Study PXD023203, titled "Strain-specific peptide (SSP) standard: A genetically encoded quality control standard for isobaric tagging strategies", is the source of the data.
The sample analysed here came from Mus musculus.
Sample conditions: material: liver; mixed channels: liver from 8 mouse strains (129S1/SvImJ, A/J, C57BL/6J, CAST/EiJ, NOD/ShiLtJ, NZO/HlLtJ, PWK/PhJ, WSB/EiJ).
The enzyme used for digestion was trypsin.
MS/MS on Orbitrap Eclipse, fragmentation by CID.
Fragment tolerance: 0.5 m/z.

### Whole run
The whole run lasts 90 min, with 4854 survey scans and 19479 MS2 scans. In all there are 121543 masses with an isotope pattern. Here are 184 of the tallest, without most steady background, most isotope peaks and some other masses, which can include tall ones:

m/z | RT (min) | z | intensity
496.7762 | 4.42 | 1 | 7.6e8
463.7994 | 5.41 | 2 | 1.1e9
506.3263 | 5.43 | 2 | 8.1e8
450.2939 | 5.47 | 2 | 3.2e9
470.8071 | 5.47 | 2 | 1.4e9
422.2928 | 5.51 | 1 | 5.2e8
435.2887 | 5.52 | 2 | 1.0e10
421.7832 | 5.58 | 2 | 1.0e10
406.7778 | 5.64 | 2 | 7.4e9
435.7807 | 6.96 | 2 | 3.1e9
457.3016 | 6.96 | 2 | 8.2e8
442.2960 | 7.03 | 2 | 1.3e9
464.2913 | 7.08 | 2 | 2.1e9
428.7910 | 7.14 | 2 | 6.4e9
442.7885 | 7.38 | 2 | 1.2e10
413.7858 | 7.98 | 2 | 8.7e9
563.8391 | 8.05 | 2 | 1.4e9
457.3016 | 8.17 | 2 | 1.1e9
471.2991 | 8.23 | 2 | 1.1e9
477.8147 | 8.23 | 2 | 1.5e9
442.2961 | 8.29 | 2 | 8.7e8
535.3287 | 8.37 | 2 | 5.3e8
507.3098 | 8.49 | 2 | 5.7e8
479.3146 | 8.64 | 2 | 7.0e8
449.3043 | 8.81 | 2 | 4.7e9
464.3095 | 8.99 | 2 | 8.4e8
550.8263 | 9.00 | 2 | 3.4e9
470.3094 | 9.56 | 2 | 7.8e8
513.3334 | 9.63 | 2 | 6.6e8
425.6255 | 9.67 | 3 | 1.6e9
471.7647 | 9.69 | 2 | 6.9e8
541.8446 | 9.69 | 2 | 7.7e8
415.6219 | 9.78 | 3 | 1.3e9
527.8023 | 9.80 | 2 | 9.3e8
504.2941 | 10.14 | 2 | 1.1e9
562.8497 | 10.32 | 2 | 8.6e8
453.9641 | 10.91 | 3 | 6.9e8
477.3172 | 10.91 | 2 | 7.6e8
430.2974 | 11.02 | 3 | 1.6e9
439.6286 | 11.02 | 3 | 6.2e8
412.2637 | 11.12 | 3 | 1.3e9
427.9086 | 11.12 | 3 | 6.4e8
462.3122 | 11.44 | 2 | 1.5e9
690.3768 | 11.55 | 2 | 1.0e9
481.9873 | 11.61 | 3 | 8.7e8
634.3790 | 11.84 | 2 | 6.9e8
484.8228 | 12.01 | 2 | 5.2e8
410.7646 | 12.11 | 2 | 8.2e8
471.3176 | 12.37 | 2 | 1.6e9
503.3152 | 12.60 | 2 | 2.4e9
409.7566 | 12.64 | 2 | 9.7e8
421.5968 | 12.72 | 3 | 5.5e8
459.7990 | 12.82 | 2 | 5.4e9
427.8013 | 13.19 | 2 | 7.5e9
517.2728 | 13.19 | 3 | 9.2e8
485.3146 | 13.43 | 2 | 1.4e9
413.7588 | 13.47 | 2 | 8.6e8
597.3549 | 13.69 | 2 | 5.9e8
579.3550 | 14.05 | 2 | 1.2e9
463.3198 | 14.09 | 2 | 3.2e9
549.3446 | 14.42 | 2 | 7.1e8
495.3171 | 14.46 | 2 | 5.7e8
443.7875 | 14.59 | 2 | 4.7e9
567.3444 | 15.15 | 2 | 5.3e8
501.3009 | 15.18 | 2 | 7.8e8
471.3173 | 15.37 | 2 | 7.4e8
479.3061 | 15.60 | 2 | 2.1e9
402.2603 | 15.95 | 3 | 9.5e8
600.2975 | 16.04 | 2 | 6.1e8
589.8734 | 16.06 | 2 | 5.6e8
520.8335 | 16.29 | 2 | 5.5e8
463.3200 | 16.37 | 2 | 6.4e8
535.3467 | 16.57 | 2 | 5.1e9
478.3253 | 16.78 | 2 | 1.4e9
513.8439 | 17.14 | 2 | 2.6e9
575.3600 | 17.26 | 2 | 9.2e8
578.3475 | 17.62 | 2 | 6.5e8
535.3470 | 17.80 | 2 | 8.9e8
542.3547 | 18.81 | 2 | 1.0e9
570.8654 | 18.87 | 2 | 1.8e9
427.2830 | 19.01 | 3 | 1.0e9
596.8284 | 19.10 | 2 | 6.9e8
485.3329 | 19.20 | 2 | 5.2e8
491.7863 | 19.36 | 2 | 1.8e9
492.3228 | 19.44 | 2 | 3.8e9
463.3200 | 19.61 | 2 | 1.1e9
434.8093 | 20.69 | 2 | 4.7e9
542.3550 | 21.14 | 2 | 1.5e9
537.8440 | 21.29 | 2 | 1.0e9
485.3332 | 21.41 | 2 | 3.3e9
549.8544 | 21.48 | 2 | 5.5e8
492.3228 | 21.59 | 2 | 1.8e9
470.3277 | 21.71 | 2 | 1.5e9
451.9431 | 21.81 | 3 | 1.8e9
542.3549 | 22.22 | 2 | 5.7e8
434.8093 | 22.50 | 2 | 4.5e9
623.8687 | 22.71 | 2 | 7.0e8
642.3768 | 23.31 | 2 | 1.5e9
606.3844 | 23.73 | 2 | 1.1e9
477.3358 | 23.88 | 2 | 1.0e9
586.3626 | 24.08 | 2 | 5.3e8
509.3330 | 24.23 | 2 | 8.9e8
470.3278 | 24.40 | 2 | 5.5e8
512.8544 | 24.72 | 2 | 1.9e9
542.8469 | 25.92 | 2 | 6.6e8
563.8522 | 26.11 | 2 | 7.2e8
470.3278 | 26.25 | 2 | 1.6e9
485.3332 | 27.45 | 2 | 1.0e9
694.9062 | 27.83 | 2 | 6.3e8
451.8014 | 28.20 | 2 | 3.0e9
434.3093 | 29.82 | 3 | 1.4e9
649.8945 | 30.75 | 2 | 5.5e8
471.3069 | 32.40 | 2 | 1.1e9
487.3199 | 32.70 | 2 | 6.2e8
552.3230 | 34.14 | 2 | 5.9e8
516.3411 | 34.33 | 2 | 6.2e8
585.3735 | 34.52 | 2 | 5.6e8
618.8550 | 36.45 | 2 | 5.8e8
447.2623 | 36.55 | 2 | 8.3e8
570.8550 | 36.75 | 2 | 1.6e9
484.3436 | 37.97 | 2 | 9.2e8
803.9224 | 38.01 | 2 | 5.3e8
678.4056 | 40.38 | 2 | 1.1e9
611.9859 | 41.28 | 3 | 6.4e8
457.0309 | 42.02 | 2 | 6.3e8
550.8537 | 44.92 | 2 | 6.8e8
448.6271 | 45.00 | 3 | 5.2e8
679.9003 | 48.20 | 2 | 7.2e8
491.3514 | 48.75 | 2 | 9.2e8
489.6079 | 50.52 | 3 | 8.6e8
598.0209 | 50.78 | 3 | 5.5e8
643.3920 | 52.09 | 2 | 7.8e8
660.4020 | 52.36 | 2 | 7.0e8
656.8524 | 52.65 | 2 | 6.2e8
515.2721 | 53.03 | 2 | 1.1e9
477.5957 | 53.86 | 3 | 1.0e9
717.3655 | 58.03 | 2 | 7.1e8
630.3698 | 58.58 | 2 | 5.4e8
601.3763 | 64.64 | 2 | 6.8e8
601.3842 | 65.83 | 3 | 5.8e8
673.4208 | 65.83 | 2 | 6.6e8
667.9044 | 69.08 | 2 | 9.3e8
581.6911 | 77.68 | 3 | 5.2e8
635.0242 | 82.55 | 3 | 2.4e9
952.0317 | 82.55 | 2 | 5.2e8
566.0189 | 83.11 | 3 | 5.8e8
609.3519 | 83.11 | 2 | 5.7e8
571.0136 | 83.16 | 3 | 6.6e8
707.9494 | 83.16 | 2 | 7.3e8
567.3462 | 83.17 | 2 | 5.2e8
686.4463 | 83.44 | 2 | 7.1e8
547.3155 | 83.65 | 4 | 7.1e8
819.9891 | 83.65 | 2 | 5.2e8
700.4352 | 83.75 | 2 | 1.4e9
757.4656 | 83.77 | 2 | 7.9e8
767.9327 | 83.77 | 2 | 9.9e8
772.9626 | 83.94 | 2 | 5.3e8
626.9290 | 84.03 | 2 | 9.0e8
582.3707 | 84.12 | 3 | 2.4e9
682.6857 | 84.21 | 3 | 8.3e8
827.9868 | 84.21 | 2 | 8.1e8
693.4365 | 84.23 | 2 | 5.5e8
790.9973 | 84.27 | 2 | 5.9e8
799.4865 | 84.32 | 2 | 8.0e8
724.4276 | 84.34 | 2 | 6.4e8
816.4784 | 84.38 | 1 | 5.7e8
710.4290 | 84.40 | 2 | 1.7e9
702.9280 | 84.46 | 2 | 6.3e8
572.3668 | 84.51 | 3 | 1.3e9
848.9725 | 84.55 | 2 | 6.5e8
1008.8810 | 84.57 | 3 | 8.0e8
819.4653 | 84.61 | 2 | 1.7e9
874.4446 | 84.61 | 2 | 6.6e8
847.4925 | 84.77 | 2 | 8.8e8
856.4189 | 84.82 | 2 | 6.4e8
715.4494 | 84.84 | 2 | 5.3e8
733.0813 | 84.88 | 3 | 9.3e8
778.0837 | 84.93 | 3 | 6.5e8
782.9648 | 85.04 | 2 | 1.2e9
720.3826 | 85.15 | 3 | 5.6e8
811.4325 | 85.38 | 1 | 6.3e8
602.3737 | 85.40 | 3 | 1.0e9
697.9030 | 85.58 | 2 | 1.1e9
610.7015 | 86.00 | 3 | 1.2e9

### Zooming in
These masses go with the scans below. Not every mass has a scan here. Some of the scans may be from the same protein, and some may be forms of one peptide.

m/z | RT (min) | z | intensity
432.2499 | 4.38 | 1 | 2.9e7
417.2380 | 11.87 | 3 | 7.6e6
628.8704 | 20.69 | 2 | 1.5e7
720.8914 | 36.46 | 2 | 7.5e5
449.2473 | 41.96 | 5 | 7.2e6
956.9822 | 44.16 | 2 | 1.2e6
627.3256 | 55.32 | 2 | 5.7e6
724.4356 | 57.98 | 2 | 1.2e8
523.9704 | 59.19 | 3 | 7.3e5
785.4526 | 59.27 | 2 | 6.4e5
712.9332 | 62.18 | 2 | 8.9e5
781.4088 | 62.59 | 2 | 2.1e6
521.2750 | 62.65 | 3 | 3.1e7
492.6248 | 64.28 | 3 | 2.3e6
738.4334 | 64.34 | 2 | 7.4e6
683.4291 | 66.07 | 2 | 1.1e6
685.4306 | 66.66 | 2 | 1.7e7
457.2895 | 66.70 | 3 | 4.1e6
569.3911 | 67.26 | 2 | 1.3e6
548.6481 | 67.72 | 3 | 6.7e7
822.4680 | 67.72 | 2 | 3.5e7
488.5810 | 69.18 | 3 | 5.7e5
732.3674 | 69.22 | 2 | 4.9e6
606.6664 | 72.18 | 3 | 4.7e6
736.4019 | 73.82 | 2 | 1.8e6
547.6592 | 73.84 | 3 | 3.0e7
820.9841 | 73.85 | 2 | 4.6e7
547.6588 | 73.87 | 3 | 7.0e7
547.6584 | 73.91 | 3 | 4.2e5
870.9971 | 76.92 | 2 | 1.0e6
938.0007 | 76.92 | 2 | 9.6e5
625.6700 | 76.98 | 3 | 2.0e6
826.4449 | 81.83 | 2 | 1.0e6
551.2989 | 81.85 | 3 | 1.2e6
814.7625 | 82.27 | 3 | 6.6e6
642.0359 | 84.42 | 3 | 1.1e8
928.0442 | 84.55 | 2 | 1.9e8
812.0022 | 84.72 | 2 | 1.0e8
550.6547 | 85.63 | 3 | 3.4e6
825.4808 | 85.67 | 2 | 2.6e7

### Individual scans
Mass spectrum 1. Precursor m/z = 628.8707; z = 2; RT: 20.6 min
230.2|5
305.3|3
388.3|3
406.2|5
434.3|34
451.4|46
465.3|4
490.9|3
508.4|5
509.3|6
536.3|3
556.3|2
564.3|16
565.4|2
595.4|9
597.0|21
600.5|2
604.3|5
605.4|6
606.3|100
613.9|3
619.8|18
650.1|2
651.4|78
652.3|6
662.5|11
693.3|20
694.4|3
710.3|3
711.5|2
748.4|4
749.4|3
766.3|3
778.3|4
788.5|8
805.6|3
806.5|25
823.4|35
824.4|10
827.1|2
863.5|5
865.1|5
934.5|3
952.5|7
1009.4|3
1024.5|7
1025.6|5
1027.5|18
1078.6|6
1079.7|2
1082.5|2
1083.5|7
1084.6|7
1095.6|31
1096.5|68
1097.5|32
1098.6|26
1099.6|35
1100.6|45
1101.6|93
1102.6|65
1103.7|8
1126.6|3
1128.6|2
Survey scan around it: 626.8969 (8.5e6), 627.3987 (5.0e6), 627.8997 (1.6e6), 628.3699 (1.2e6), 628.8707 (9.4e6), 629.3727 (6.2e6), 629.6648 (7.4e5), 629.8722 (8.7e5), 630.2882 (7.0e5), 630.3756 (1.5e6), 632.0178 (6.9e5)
Possible identities:
  (tmtpro)-QGGGSGGK(tmtpro) isolated at M+1	uncertain, 45%
  (tmtpro)-Q(deam)GGGSGGK(tmtpro)	outside chance, 10%
  something unlisted	uncertain, 45%
The 1 Da shift has two readings: isotope or deamidation.
Assigned peaks (top candidate): 451.4 -> y1, 508.4 -> y2, 766.3 -> y6, 823.4 -> y7, 604.3 -> b4, 434.3 -> y1-NH3, 806.5 -> y7-NH3, 788.5 -> b7-NH3, 824.4 -> y7 iso1

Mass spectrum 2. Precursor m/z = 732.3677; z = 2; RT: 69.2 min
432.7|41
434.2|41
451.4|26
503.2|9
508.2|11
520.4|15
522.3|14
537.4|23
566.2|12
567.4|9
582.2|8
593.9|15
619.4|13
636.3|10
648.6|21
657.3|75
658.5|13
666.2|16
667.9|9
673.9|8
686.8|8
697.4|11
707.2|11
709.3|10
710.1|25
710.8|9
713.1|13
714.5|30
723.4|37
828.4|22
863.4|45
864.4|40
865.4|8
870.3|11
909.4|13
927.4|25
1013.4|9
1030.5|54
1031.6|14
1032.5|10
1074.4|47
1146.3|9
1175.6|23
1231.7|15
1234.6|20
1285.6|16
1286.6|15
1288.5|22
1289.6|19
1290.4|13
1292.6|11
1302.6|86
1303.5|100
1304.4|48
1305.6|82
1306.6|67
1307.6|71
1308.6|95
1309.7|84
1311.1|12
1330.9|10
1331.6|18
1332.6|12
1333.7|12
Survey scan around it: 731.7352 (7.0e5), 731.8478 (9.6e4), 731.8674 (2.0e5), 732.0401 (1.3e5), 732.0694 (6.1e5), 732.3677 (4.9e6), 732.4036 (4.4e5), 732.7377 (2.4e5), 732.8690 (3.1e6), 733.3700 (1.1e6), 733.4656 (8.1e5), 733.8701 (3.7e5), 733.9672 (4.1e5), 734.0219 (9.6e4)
Possible identities:
  (tmtpro)-EC(cam)FSVFTNR	secure, 99%
Assigned peaks: 537.4 -> y4, 636.3 -> y5, 870.3 -> y7, 1030.5 -> y8, 434.2 -> b1, 828.4 -> b4, 927.4 -> b5, 1074.4 -> b6, 1175.6 -> b7, 909.4 -> b5-H2O, 566.2 -> a2, 1031.6 -> y8 iso1

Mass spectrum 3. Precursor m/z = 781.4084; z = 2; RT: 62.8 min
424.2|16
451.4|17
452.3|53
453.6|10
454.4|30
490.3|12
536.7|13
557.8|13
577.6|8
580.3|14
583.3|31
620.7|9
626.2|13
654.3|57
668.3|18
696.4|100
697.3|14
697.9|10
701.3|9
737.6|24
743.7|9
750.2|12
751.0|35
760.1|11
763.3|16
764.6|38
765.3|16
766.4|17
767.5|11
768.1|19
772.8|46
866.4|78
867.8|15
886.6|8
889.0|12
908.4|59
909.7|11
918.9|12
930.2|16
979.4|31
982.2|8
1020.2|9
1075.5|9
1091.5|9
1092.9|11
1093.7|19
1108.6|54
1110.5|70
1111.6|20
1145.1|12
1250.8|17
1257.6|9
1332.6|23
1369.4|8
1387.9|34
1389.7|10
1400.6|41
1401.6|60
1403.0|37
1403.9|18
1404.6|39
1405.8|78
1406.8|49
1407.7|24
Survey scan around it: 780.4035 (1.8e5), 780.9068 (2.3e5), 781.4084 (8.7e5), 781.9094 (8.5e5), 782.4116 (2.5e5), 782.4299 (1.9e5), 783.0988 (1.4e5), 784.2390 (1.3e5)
Possible identities:
  (tmtpro)-FMAPDIEAAHR	secure, 99%
Assigned peaks: 454.4 -> y4, 696.4 -> y6, 908.4 -> y8, 979.4 -> y9, 490.3 -> y9²⁺, 1110.5 -> y10, 452.3 -> b1, 654.3 -> b3, 866.4 -> b5, 1108.6 -> b7, 424.2 -> a1, 583.3 -> b2 or y5, 697.3 -> y6 iso1, 1111.6 -> y10 iso1

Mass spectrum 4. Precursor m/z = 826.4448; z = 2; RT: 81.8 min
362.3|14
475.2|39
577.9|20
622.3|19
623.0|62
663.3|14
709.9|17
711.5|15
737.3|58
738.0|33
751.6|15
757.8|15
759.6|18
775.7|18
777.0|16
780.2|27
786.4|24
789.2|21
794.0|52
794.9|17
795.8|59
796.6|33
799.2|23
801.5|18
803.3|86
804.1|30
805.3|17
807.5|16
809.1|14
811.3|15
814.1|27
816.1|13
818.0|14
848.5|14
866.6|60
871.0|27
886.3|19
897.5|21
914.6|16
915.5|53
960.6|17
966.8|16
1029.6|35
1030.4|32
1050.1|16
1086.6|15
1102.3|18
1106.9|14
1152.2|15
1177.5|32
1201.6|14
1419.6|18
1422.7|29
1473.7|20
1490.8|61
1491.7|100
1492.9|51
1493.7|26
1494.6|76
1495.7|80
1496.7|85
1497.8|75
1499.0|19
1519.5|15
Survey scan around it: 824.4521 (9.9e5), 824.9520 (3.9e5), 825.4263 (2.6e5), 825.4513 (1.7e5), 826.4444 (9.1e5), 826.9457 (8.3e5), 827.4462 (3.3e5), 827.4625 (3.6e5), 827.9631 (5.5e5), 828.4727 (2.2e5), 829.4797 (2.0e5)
Possible identities:
  (tmtpro)-GLFDEYGS(fo)K(tmtpro)	probable, 90%
Assigned peaks: 623.0 -> y3, 786.4 -> y4, 915.5 -> y5, 1177.5 -> y7, 362.3 -> b1, 475.2 -> b2, 622.3 -> b3, 737.3 -> b4, 866.6 -> b5, 1029.6 -> b6, 1086.6 -> b7, 1201.6 -> b8, 848.5 -> b5-H2O

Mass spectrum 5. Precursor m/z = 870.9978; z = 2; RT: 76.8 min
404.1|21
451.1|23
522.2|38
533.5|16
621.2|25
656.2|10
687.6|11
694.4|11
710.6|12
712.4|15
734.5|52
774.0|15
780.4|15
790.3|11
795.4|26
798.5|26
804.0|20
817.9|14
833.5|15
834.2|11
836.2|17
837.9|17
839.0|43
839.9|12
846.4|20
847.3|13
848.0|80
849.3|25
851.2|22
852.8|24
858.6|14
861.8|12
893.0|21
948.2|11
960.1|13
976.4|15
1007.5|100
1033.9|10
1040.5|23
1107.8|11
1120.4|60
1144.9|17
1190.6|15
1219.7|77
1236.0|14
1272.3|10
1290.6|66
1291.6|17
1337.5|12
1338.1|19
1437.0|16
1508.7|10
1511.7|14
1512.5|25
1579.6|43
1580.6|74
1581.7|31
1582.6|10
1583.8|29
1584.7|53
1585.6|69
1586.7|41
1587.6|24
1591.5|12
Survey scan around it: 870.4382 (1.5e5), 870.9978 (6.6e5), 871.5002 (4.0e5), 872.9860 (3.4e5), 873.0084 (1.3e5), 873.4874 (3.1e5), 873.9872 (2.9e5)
Possible identities:
  (tmtpro)-VETT(fo)EDLVAK(tmtpro)	favoured, 75%
  (tmtpro)-VET(fo)TEDLVAK(tmtpro)	outside chance, 10%
  something unlisted	outside chance, 15%
Localization is not certain.
Assigned peaks (top candidate): 451.1 -> y1, 522.2 -> y2, 621.2 -> y3, 734.5 -> y4, 849.3 -> y5, 1337.5 -> y9, 404.1 -> b1, 1007.5 -> b6, 1120.4 -> b7, 1219.7 -> b8, 1290.6 -> b9, 1190.6 -> y8-H2O, 861.8 -> precursor-H2O²⁺, 1291.6 -> b9 iso1

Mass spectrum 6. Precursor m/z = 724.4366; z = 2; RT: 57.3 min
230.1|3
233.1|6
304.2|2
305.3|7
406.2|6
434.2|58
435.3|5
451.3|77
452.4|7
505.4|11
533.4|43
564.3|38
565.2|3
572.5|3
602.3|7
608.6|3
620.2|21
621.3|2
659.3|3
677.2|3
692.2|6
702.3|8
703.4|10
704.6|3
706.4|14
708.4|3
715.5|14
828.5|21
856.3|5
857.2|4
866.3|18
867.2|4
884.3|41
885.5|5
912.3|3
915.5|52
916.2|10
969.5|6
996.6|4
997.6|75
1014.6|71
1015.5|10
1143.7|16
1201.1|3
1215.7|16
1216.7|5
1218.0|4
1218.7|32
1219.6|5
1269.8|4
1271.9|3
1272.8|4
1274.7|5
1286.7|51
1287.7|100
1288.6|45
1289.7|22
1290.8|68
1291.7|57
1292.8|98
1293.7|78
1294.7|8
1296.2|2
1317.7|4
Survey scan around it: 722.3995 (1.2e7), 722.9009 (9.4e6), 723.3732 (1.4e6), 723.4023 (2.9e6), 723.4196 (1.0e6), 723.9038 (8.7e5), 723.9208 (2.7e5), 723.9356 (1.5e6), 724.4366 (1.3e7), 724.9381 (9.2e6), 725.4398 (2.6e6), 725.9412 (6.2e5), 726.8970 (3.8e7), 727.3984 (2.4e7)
Possible identities:
  (tmtpro)-EVSTYIK(tmtpro)	probable, 95%
Assigned peaks: 451.3 -> y1, 564.3 -> y2, 828.5 -> y4, 915.5 -> y5, 1014.6 -> y6, 434.2 -> b1, 533.4 -> b2, 620.2 -> b3, 997.6 -> b6, 996.6 -> y6-H2O, 602.3 -> b3-H2O, 703.4 -> b4-H2O, 866.3 -> b5-H2O, 406.2 -> a1, 505.4 -> a2, 969.5 -> a6, 715.5 -> precursor-H2O²⁺, 435.3 -> b1 iso1, 452.4 -> y1 iso1, 565.2 -> y2 iso1, 621.3 -> b3 iso1, 704.6 -> b4-H2O iso1, 867.2 -> b5-H2O iso1, 1015.5 -> y6 iso1

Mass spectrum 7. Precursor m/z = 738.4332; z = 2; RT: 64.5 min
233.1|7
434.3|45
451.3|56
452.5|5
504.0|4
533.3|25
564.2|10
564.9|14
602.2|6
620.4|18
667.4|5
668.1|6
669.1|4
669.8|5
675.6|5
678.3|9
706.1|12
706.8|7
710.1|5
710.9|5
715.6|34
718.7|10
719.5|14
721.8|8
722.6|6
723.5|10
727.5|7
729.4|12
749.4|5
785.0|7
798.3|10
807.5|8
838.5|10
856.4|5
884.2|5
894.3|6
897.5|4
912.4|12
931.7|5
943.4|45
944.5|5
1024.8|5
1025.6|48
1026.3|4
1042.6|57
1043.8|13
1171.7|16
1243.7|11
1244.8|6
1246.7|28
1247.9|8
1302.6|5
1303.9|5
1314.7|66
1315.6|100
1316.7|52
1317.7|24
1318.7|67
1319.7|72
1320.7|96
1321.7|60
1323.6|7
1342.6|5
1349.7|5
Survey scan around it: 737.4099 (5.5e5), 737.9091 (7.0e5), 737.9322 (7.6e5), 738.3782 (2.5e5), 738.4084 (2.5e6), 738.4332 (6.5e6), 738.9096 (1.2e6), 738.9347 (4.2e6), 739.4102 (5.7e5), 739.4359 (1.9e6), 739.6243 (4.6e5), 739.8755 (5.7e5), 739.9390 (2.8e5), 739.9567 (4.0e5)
Relative to scan 6, this peptide measures about 27.99 Da heavier. The peaks in common include scan 6's b1, b2, b3 and y1. Shifted by that mass: that scan's b6 to 1025.6, y4 to 856.4, y5 to 943.4, y6 to 1042.6.
Possible identities:
  (tmtpro)-EVST(fo)YIK(tmtpro)	probable, 90%
Assigned peaks: 451.3 -> y1, 727.5 -> y3, 856.4 -> y4, 943.4 -> y5, 1042.6 -> y6, 434.3 -> b1, 533.3 -> b2, 620.4 -> b3, 749.4 -> b4, 912.4 -> b5, 1025.6 -> b6, 838.5 -> y4-H2O, 602.2 -> b3-H2O, 729.4 -> precursor-H2O²⁺, 944.5 -> y5 iso1, 1043.8 -> y6 iso1

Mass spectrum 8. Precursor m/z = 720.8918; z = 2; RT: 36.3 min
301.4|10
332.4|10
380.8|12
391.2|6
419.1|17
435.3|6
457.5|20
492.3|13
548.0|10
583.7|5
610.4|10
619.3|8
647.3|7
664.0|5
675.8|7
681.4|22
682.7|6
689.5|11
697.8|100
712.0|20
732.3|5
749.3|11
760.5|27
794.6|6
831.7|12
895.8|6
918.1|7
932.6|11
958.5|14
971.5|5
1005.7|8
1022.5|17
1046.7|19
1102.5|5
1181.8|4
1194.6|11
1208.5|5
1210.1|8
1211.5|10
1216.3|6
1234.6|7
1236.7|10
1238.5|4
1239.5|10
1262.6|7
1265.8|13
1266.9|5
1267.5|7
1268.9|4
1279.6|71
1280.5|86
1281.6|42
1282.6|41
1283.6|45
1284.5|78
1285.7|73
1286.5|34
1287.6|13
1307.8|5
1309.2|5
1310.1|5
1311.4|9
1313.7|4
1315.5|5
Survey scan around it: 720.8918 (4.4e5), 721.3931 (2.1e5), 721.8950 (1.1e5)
Possible identities:
  (tmtpro)-NT(fo)VIATGGYGR	probable, 90%
Assigned peaks: 610.4 -> y6, 681.4 -> y7, 794.6 -> y8, 1022.5 -> y10, 419.1 -> b1, 647.3 -> b3, 760.5 -> b4, 831.7 -> b5, 932.6 -> b6, 1046.7 -> b8, 435.3 -> y4-NH3, 492.3 -> y5-NH3, 332.4 -> y7-H2O²⁺, 971.5 -> b7-H2O, 391.2 -> a1, 619.3 -> a3, 712.0 -> precursor-H2O²⁺

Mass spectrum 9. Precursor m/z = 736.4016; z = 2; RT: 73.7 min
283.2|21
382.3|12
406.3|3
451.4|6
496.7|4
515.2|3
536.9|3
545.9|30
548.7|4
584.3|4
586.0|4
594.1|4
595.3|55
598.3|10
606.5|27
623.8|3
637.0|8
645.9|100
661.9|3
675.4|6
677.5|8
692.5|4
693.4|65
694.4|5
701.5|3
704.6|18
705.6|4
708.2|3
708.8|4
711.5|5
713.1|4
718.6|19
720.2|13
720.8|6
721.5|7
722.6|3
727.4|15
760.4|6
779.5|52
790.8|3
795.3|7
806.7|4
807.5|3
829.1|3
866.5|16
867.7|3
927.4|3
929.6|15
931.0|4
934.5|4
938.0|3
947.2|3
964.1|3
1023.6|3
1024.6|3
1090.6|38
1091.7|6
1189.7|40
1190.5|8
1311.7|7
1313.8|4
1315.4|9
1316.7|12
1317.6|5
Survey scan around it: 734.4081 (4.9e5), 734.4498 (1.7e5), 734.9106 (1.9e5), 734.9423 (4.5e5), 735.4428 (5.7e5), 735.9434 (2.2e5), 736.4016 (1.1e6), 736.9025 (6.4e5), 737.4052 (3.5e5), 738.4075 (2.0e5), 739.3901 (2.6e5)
Possible identities:
  (tmtpro)-TSLSPGSGVVTY	secure, 99%
Assigned peaks: 283.2 -> y2, 382.3 -> y3, 779.5 -> y8, 866.5 -> y9, 406.3 -> b1, 606.5 -> b3, 693.4 -> b4, 934.5 -> b7, 1090.6 -> b9, 1189.7 -> b10, 675.4 -> b4-H2O, 727.4 -> precursor-H2O²⁺, 694.4 -> b4 iso1, 1091.7 -> b9 iso1, 1190.5 -> b10 iso1

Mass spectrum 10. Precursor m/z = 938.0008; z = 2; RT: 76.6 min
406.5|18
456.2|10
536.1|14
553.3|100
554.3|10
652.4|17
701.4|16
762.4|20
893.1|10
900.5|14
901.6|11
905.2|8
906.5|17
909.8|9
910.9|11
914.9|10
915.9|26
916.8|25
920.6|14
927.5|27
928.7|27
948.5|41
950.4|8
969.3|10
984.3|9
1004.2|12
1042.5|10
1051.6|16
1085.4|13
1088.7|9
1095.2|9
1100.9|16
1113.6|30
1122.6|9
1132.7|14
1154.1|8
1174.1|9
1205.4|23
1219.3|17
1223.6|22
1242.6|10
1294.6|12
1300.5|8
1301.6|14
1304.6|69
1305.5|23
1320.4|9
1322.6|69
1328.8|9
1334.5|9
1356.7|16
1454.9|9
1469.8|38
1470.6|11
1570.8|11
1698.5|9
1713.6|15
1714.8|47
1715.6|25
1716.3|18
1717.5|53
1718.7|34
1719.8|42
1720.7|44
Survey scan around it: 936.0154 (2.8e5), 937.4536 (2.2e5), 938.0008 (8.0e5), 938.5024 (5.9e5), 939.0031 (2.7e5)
Possible identities:
  (tmtpro)-TLNEADCATVPPAIR	secure, 99%
Assigned peaks: 456.2 -> y4, 553.3 -> y5, 652.4 -> y6, 927.5 -> y9, 1042.5 -> y10, 1113.6 -> y11, 1242.6 -> y12, 1356.7 -> y13, 1469.8 -> y14, 762.4 -> b4, 948.5 -> b6, 1051.6 -> b7, 1122.6 -> b8, 1223.6 -> b9, 1322.6 -> b10, 1304.6 -> b10-H2O, 1570.8 -> b13-NH3, 920.6 -> a6, 1294.6 -> a10, 554.3 -> y5 iso1, 1305.5 -> b10-H2O iso1, 1470.6 -> y14 iso1

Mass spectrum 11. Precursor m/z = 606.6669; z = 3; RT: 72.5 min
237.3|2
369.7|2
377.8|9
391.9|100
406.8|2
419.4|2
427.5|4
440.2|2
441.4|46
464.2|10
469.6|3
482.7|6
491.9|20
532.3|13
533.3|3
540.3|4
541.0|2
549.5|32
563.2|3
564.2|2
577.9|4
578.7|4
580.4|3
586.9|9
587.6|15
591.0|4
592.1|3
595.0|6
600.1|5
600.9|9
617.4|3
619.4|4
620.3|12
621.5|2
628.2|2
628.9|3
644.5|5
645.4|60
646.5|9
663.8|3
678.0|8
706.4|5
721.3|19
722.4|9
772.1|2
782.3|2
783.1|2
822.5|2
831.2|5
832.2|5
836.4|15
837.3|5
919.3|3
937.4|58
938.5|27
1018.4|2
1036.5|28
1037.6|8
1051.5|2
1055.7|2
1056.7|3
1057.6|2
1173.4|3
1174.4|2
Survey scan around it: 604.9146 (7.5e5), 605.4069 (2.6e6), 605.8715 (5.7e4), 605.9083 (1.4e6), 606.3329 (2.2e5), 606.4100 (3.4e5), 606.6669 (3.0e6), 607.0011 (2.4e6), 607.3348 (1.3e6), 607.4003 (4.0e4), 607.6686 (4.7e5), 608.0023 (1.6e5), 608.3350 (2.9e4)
Possible identities:
  (tmtpro)-NLLHVTDTGVGMTR	secure, 99%
Assigned peaks: 464.2 -> y4, 563.2 -> y5, 620.3 -> y6, 721.3 -> y7, 836.4 -> y8, 937.4 -> y9, 1036.5 -> y10, 1173.4 -> y11, 587.6 -> y11²⁺, 532.3 -> b2, 645.4 -> b3, 441.4 -> b5²⁺, 491.9 -> b6²⁺, 549.5 -> b7²⁺, 678.0 -> b10²⁺, 706.4 -> b11²⁺, 822.5 -> b13²⁺, 540.3 -> b7-H2O²⁺, 619.4 -> b9-H2O²⁺, 617.4 -> a3, 391.9 -> b4²⁺ or y11³⁺, 600.9 -> precursor-H2O³⁺, 533.3 -> b2 iso1, 621.5 -> y6 iso1, 646.5 -> b3 iso1, 722.4 -> y7 iso1, 837.3 -> y8 iso1, 938.5 -> y9 iso1, 1037.6 -> y10 iso1, 1174.4 -> y11 iso1

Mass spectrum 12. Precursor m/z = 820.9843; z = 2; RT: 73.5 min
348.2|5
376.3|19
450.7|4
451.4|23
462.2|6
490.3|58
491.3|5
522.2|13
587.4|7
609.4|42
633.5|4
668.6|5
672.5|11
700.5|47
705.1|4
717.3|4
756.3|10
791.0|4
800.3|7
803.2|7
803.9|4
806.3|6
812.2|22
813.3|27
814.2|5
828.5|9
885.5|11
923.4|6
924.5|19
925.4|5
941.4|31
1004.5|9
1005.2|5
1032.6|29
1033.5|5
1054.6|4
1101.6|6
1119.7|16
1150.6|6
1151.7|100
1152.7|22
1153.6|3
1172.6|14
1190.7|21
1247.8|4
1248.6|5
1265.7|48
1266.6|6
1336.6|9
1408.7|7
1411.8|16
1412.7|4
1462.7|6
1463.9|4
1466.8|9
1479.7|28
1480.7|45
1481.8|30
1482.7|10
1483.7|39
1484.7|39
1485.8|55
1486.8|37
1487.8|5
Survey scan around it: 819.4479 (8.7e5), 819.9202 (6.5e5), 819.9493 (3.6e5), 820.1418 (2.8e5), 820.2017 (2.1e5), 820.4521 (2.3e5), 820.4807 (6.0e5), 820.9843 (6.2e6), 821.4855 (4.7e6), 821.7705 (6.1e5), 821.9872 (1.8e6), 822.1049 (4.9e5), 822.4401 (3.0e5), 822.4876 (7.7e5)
Possible identities:
  (tmtpro)-ANPIQGFSAK(tmtpro)	secure, 99%
Assigned peaks: 451.4 -> y1, 522.2 -> y2, 609.4 -> y3, 756.3 -> y4, 813.3 -> y5, 941.4 -> y6, 1054.6 -> y7, 1151.7 -> y8, 1265.7 -> y9, 633.5 -> y9²⁺, 376.3 -> b1, 490.3 -> b2, 587.4 -> b3, 700.5 -> b4, 828.5 -> b5, 885.5 -> b6, 1032.6 -> b7, 1119.7 -> b8, 1190.7 -> b9, 924.5 -> y6-NH3, 1247.8 -> y9-H2O, 1248.6 -> y9-NH3, 1101.6 -> b8-H2O, 1172.6 -> b9-H2O, 348.2 -> a1, 672.5 -> a4, 812.2 -> precursor-H2O²⁺, 491.3 -> b2 iso1, 814.2 -> y5 iso1, 925.4 -> y6-NH3 iso1, 1033.5 -> b7 iso1, 1152.7 -> y8 iso1, 1266.6 -> y9 iso1

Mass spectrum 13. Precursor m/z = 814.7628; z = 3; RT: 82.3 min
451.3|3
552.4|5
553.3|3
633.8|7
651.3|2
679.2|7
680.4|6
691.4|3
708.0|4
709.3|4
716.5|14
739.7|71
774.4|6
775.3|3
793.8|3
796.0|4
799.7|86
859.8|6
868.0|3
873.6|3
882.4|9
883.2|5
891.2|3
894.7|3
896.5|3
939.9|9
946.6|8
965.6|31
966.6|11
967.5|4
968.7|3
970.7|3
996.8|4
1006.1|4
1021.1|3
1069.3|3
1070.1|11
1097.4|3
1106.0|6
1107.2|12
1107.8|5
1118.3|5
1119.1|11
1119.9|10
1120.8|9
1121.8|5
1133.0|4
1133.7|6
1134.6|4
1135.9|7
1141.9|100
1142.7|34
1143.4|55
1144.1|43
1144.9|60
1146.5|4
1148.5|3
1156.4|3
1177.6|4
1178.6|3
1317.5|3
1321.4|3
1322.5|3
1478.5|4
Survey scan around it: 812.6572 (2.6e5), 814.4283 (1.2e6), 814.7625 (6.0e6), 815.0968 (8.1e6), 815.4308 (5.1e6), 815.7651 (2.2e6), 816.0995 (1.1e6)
Possible identities: unidentified

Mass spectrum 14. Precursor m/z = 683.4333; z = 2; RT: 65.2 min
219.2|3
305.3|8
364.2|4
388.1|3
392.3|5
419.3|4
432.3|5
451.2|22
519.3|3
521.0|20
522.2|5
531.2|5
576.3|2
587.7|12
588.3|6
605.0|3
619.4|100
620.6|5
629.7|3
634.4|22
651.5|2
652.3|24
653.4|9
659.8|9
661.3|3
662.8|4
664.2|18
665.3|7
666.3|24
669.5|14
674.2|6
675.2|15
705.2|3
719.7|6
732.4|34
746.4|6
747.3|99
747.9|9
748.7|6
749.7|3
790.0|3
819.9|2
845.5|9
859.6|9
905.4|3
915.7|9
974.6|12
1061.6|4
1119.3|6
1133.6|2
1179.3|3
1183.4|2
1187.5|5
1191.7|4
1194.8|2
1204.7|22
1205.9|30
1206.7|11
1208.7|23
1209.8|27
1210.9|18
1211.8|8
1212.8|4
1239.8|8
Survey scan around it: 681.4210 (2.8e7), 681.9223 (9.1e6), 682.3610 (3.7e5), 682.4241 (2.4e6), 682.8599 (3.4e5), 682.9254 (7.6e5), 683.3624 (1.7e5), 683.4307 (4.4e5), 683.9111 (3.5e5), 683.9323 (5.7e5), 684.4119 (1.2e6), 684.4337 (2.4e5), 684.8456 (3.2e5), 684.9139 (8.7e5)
Possible identities:
  (tmtpro)-SELLPAK(tmtpro)	probable, 95%
Assigned peaks: 451.2 -> y1, 619.4 -> y3, 732.4 -> y4, 845.5 -> y5, 974.6 -> y6, 392.3 -> b1, 634.4 -> b3, 747.3 -> b4, 364.2 -> a1

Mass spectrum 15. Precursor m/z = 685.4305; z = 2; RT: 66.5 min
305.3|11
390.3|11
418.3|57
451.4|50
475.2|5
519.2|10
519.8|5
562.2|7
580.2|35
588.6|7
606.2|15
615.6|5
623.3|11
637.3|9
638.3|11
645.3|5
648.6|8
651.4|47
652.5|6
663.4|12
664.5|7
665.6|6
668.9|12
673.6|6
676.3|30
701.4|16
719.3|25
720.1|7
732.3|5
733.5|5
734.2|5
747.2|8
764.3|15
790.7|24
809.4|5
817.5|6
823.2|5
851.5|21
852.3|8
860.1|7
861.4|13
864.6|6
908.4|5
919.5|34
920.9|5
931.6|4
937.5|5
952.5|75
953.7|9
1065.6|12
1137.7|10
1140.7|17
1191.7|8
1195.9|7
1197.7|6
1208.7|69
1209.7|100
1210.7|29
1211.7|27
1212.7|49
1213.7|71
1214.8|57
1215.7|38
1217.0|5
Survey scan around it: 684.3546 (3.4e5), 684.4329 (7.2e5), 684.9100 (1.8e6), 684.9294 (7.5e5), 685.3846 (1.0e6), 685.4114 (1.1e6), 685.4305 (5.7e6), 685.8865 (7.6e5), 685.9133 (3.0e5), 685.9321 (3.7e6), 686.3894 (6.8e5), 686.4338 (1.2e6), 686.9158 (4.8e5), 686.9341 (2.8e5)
Possible identities:
  (tmtpro)-LTSIAEK(tmtpro)	secure, 98%
Assigned peaks: 451.4 -> y1, 580.2 -> y2, 651.4 -> y3, 764.3 -> y4, 851.5 -> y5, 952.5 -> y6, 418.3 -> b1, 519.2 -> b2, 606.2 -> b3, 719.3 -> b4, 790.7 -> b5, 919.5 -> b6, 562.2 -> y2-H2O, 701.4 -> b4-H2O, 390.3 -> a1, 676.3 -> precursor-H2O²⁺, 652.5 -> y3 iso1, 720.1 -> b4 iso1, 852.3 -> y5 iso1, 953.7 -> y6 iso1

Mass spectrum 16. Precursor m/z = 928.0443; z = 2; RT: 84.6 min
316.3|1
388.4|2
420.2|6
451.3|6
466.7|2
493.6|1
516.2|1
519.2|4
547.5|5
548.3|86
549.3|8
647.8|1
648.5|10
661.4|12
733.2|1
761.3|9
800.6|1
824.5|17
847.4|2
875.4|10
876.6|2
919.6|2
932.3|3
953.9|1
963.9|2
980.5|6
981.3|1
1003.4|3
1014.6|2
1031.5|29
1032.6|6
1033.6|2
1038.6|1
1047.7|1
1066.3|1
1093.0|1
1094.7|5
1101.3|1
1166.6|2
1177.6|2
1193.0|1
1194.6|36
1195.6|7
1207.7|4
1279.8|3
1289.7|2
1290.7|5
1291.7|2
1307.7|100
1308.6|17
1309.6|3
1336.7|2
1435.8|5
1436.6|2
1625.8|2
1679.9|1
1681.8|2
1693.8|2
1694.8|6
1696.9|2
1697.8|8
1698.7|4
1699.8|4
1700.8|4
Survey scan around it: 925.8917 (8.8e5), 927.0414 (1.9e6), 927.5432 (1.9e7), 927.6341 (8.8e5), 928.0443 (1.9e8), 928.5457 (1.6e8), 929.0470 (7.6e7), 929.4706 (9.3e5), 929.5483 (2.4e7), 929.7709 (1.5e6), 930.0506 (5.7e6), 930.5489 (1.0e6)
Possible identities:
  (tmtpro)-DVELNGVYIPK(tmtpro)	secure, 99%
Assigned peaks: 451.3 -> y1, 548.3 -> y2, 661.4 -> y3, 824.5 -> y4, 980.5 -> y6, 1094.7 -> y7, 1207.7 -> y8, 1336.7 -> y9, 1435.8 -> y10, 420.2 -> b1, 519.2 -> b2, 648.5 -> b3, 761.3 -> b4, 875.4 -> b5, 932.3 -> b6, 1031.5 -> b7, 1194.6 -> b8, 1307.7 -> b9, 1014.6 -> b7-NH3, 1177.6 -> b8-NH3, 1289.7 -> b9-H2O, 1290.7 -> b9-NH3, 549.3 -> y2 iso1, 1032.6 -> b7 iso1, 1195.6 -> b8 iso1, 1291.7 -> b9-NH3 iso1, 1308.6 -> b9 iso1

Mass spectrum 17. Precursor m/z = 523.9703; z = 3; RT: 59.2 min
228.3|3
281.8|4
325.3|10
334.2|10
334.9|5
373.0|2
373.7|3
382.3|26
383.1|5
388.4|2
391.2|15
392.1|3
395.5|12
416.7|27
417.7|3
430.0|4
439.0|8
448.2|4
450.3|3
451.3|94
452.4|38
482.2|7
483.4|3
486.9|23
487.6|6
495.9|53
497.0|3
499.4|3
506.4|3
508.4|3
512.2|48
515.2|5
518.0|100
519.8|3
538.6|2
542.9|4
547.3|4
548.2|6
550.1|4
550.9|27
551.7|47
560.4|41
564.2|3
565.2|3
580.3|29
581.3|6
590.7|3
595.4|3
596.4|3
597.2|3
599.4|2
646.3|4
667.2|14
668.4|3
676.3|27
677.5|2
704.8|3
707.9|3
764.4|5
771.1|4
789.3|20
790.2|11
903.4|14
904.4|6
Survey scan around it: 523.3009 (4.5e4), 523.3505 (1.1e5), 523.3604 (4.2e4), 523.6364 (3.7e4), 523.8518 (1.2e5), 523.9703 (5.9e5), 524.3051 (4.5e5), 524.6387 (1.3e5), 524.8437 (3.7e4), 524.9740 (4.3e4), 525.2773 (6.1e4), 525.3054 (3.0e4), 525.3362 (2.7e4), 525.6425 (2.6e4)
Possible identities:
  (tmtpro)-LEELNSEK(tmtpro)	secure, 99%
Assigned peaks: 451.3 -> y1, 580.3 -> y2, 667.2 -> y3, 334.2 -> y3²⁺, 391.2 -> y4²⁺, 512.2 -> y6²⁺, 547.3 -> b2, 676.3 -> b3, 789.3 -> b4, 395.5 -> b4²⁺, 903.4 -> b5, 495.9 -> b6²⁺, 560.4 -> b7²⁺, 382.3 -> y4-H2O²⁺, 439.0 -> y5-H2O²⁺, 486.9 -> b6-H2O²⁺, 518.0 -> precursor-H2O³⁺, 581.3 -> y2 iso1, 668.4 -> y3 iso1, 677.5 -> b3 iso1, 790.2 -> b4 iso1, 904.4 -> b5 iso1

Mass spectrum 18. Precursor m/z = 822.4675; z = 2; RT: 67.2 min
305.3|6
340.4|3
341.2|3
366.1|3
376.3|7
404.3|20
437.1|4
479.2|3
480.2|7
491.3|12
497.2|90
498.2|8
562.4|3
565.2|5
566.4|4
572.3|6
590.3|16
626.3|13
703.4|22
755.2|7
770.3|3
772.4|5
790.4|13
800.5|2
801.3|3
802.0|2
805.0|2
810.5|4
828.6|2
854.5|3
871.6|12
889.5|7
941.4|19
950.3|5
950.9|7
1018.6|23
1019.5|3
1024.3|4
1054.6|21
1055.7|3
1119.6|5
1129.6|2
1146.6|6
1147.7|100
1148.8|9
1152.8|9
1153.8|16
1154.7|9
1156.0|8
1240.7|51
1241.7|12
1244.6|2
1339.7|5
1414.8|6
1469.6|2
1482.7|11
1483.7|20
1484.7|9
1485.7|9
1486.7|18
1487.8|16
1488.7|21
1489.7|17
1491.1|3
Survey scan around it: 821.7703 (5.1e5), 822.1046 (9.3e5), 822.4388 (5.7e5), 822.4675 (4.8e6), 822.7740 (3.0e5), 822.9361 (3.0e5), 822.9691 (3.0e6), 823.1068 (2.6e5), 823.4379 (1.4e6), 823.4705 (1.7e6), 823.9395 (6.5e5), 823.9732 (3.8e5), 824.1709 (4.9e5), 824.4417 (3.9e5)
Possible identities:
  (tmtpro)-VSVISVEEPPQR	secure, 99%
Assigned peaks: 497.2 -> y4, 626.3 -> y5, 755.2 -> y6, 854.5 -> y7, 941.4 -> y8, 1054.6 -> y9, 1153.8 -> y10, 1240.7 -> y11, 404.3 -> b1, 491.3 -> b2, 590.3 -> b3, 703.4 -> b4, 790.4 -> b5, 889.5 -> b6, 1018.6 -> b7, 1147.7 -> b8, 1244.6 -> b9, 479.2 -> y4-H2O, 480.2 -> y4-NH3, 572.3 -> b3-H2O, 772.4 -> b5-H2O, 871.6 -> b6-H2O, 1129.6 -> b8-H2O, 376.3 -> a1, 562.4 -> a3, 1119.6 -> a8, 498.2 -> y4 iso1, 1019.5 -> b7 iso1, 1055.7 -> y9 iso1, 1148.8 -> b8 iso1, 1154.7 -> y10 iso1, 1241.7 -> y11 iso1

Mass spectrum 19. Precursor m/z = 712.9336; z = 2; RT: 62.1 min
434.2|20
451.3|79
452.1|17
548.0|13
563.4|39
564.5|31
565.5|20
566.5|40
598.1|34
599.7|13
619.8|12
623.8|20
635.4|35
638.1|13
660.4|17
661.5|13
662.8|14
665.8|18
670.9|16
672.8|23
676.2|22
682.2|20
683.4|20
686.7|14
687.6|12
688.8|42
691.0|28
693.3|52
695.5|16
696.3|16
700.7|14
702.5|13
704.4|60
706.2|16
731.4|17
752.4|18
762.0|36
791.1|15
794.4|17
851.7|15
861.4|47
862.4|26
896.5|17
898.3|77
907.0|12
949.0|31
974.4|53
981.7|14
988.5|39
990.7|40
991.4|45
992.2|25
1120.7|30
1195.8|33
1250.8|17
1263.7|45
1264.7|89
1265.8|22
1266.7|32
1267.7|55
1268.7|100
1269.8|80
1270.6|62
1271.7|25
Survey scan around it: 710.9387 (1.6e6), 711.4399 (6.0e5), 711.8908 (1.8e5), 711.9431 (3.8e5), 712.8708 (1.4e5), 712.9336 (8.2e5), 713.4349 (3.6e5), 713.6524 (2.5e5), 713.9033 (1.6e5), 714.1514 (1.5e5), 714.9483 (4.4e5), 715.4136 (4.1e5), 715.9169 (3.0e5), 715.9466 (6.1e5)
Possible identities:
  (tmtpro)-EELNALK(tmtpro)	probable, 95%
Assigned peaks: 451.3 -> y1, 635.4 -> y3, 991.4 -> y6, 434.2 -> b1, 563.4 -> b2, 676.2 -> b3, 861.4 -> b5, 974.4 -> b6, 452.1 -> y1 iso1

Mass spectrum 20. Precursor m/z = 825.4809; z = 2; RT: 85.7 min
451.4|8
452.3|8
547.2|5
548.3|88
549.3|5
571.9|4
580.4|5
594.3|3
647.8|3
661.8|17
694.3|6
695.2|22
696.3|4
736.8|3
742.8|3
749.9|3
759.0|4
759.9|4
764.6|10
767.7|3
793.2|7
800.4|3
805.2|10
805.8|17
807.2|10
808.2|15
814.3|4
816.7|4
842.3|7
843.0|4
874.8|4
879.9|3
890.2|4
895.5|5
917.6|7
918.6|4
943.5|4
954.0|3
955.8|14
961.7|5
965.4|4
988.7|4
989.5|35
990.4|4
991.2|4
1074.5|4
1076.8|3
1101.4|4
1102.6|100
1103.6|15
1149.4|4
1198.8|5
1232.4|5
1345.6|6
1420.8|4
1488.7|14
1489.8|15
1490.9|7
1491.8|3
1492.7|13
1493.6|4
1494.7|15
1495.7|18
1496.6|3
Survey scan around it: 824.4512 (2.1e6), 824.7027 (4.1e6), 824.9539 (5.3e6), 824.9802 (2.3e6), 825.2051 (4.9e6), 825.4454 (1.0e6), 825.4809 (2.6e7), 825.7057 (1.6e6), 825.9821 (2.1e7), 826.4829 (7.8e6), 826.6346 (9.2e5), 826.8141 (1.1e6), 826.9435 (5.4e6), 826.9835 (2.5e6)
Possible identities:
  (tmtpro)-FQDFFIPK(tmtpro)	secure, 99%
Assigned peaks: 451.4 -> y1, 548.3 -> y2, 808.2 -> y4, 955.8 -> y5, 1198.8 -> y7, 452.3 -> b1, 580.4 -> b2, 695.2 -> b3, 842.3 -> b4, 989.5 -> b5, 1102.6 -> b6, 549.3 -> y2 iso1, 696.3 -> b3 iso1, 990.4 -> b5 iso1, 1103.6 -> b6 iso1

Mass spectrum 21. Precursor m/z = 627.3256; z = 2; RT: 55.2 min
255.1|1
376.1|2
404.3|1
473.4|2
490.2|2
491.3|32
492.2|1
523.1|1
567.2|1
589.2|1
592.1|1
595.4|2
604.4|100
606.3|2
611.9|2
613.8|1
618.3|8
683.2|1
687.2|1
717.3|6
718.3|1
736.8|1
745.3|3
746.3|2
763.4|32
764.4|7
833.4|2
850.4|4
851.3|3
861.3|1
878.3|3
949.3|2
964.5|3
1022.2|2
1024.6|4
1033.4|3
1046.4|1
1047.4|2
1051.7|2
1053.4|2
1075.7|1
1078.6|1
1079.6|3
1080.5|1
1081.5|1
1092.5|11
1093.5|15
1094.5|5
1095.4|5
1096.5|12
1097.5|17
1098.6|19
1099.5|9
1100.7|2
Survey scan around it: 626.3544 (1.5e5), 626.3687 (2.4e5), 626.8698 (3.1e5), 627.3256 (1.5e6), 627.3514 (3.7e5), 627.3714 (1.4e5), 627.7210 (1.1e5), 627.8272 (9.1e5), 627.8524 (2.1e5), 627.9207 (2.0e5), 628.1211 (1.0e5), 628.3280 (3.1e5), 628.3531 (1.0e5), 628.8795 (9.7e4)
Possible identities:
  (tmtpro)-ADWSSLS(fo)R	probable, 85%
  something unlisted	outside chance, 15%
Assigned peaks: 763.4 -> y6, 878.3 -> y7, 491.3 -> b2, 764.4 -> b4, 964.5 -> b6, 1079.6 -> b7, 745.3 -> y6-H2O, 618.3 -> precursor-H2O²⁺, 492.2 -> b2 iso1, 1080.5 -> b7 iso1

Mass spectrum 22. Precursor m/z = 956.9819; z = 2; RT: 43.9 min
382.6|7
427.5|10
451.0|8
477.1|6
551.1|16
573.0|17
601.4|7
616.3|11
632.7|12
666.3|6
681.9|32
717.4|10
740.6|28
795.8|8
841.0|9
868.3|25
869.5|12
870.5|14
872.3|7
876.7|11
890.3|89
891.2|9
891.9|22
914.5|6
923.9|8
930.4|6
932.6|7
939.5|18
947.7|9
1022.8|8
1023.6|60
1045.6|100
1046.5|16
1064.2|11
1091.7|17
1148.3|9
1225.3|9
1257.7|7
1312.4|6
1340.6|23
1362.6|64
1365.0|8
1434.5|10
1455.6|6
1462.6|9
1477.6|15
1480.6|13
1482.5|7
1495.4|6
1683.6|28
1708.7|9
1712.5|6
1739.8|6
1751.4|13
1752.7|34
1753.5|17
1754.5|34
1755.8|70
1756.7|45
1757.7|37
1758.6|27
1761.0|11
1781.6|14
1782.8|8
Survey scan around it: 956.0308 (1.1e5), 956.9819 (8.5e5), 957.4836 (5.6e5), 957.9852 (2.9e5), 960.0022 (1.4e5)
Possible identities: no reliable match

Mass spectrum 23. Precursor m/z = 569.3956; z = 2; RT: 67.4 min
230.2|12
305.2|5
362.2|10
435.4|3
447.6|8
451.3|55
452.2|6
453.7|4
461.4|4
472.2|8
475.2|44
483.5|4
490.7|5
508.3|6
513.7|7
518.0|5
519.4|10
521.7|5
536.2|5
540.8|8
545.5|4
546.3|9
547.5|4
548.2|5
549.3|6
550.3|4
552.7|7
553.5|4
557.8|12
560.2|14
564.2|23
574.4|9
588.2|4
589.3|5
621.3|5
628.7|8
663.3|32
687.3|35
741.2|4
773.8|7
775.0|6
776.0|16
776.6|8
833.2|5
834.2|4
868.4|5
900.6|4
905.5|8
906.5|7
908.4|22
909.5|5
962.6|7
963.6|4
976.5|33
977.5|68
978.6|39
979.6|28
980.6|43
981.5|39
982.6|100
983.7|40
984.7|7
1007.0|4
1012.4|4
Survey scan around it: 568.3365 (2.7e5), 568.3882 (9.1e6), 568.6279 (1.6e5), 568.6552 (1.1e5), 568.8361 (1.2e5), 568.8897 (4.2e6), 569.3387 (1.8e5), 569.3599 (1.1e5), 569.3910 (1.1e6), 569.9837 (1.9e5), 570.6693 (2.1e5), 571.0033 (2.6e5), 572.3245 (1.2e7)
Possible identities: none found

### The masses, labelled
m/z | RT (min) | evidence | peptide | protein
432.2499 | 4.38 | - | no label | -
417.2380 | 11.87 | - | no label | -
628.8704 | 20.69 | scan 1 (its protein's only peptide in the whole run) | (tmtpro)-QGGGSGGK(tmtpro) isolated at M+1 (only a guess) | Vps33a, if the peptide is right (rests on one peptide)
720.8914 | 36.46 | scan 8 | (tmtpro)-NT(fo)VIATGGYGR | Sdha
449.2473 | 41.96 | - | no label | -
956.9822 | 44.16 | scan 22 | no label | -
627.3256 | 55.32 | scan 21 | (tmtpro)-ADWSSLS(fo)R | Cox4i1
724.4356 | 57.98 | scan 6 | (tmtpro)-EVSTYIK(tmtpro) | Eef1a1
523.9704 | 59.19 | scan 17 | (tmtpro)-LEELNSEK(tmtpro) | Agl
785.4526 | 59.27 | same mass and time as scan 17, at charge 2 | (tmtpro)-LEELNSEK(tmtpro) | Agl
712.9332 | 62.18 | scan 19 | (tmtpro)-EELNALK(tmtpro) | Lrrfip1
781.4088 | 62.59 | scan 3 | (tmtpro)-FMAPDIEAAHR | Hal
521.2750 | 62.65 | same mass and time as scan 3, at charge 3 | (tmtpro)-FMAPDIEAAHR | Hal
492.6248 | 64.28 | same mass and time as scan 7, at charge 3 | (tmtpro)-EVST(fo)YIK(tmtpro) | Eef1a1
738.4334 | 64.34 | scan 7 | (tmtpro)-EVST(fo)YIK(tmtpro) | Eef1a1
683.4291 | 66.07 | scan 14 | (tmtpro)-SELLPAK(tmtpro) | Numa1 (or a close relative)
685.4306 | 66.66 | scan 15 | (tmtpro)-LTSIAEK(tmtpro) | Hal (or a close relative)
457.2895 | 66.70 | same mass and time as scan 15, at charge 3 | (tmtpro)-LTSIAEK(tmtpro) | Hal (or a close relative)
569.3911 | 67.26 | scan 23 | no label | -
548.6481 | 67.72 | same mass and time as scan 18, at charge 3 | (tmtpro)-VSVISVEEPPQR | Etfb
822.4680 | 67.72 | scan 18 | (tmtpro)-VSVISVEEPPQR | Etfb
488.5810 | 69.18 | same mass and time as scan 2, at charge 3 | (tmtpro)-EC(cam)FSVFTNR | Cyp3a11 (or a close relative)
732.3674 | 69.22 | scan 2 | (tmtpro)-EC(cam)FSVFTNR | Cyp3a11 (or a close relative)
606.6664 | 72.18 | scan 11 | (tmtpro)-NLLHVTDTGVGMTR | Hsp90b1
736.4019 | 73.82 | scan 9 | (tmtpro)-TSLSPGSGVVTY | Aco1
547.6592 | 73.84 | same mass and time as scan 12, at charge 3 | (tmtpro)-ANPIQGFSAK(tmtpro) | Cox4i1
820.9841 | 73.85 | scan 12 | (tmtpro)-ANPIQGFSAK(tmtpro) | Cox4i1
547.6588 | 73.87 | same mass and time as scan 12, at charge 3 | (tmtpro)-ANPIQGFSAK(tmtpro) | Cox4i1
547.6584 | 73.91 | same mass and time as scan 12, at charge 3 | (tmtpro)-ANPIQGFSAK(tmtpro) | Cox4i1
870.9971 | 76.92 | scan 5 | (tmtpro)-VETT(fo)EDLVAK(tmtpro) (site uncertain) | Etfb
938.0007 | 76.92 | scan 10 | (tmtpro)-TLNEADCATVPPAIR | Sdha
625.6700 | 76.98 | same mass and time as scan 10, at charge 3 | (tmtpro)-TLNEADCATVPPAIR | Sdha
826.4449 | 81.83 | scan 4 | (tmtpro)-GLFDEYGS(fo)K(tmtpro) | Hsp90b1
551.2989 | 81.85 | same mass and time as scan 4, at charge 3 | (tmtpro)-GLFDEYGS(fo)K(tmtpro) | Hsp90b1
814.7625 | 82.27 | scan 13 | no label | -
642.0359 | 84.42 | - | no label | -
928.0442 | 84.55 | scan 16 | (tmtpro)-DVELNGVYIPK(tmtpro) | Cyp3a11 (or a close relative)
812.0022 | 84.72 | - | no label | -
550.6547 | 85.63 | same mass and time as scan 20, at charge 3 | (tmtpro)-FQDFFIPK(tmtpro) | Cyp2d26
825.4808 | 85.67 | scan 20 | (tmtpro)-FQDFFIPK(tmtpro) | Cyp2d26

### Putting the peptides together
- Scans 2 and 16: 2 peptides of Cytochrome P450 3A11 (Cyp3a11, Q64459). These scans cover residues 97-105 and 381-391 of its 504 residues. Each could also come from a close relative.
- Scans 3 and 15: 2 peptides of Histidine ammonia-lyase (Hal, P35492). These scans cover residues 138-144 and 595-605 of its 657 residues. 1 of the peptides could also come from a close relative.
- Scans 4 and 11: 2 peptides of Endoplasmin (Hsp90b1, P08113). These scans cover residues 143-156 and 396-404 of its 802 residues.
- Scans 5 and 18: 2 peptides of Electron transfer flavoprotein subunit beta (Etfb, Q9DCW4). These scans cover residues 222-233 and 239-248 of its 255 residues.
- Scans 8 and 10: 2 peptides of Succinate dehydrogenase [ubiquinone] flavoprotein subunit, mitochondrial (Sdha, Q8K2B3). These scans cover residues 251-261 and 648-662 of its 664 residues.
- Scans 12 and 21: 2 peptides of Cytochrome c oxidase subunit 4 isoform 1, mitochondrial (Cox4i1, P19783). These scans cover residues 68-75 and 150-159 of its 169 residues.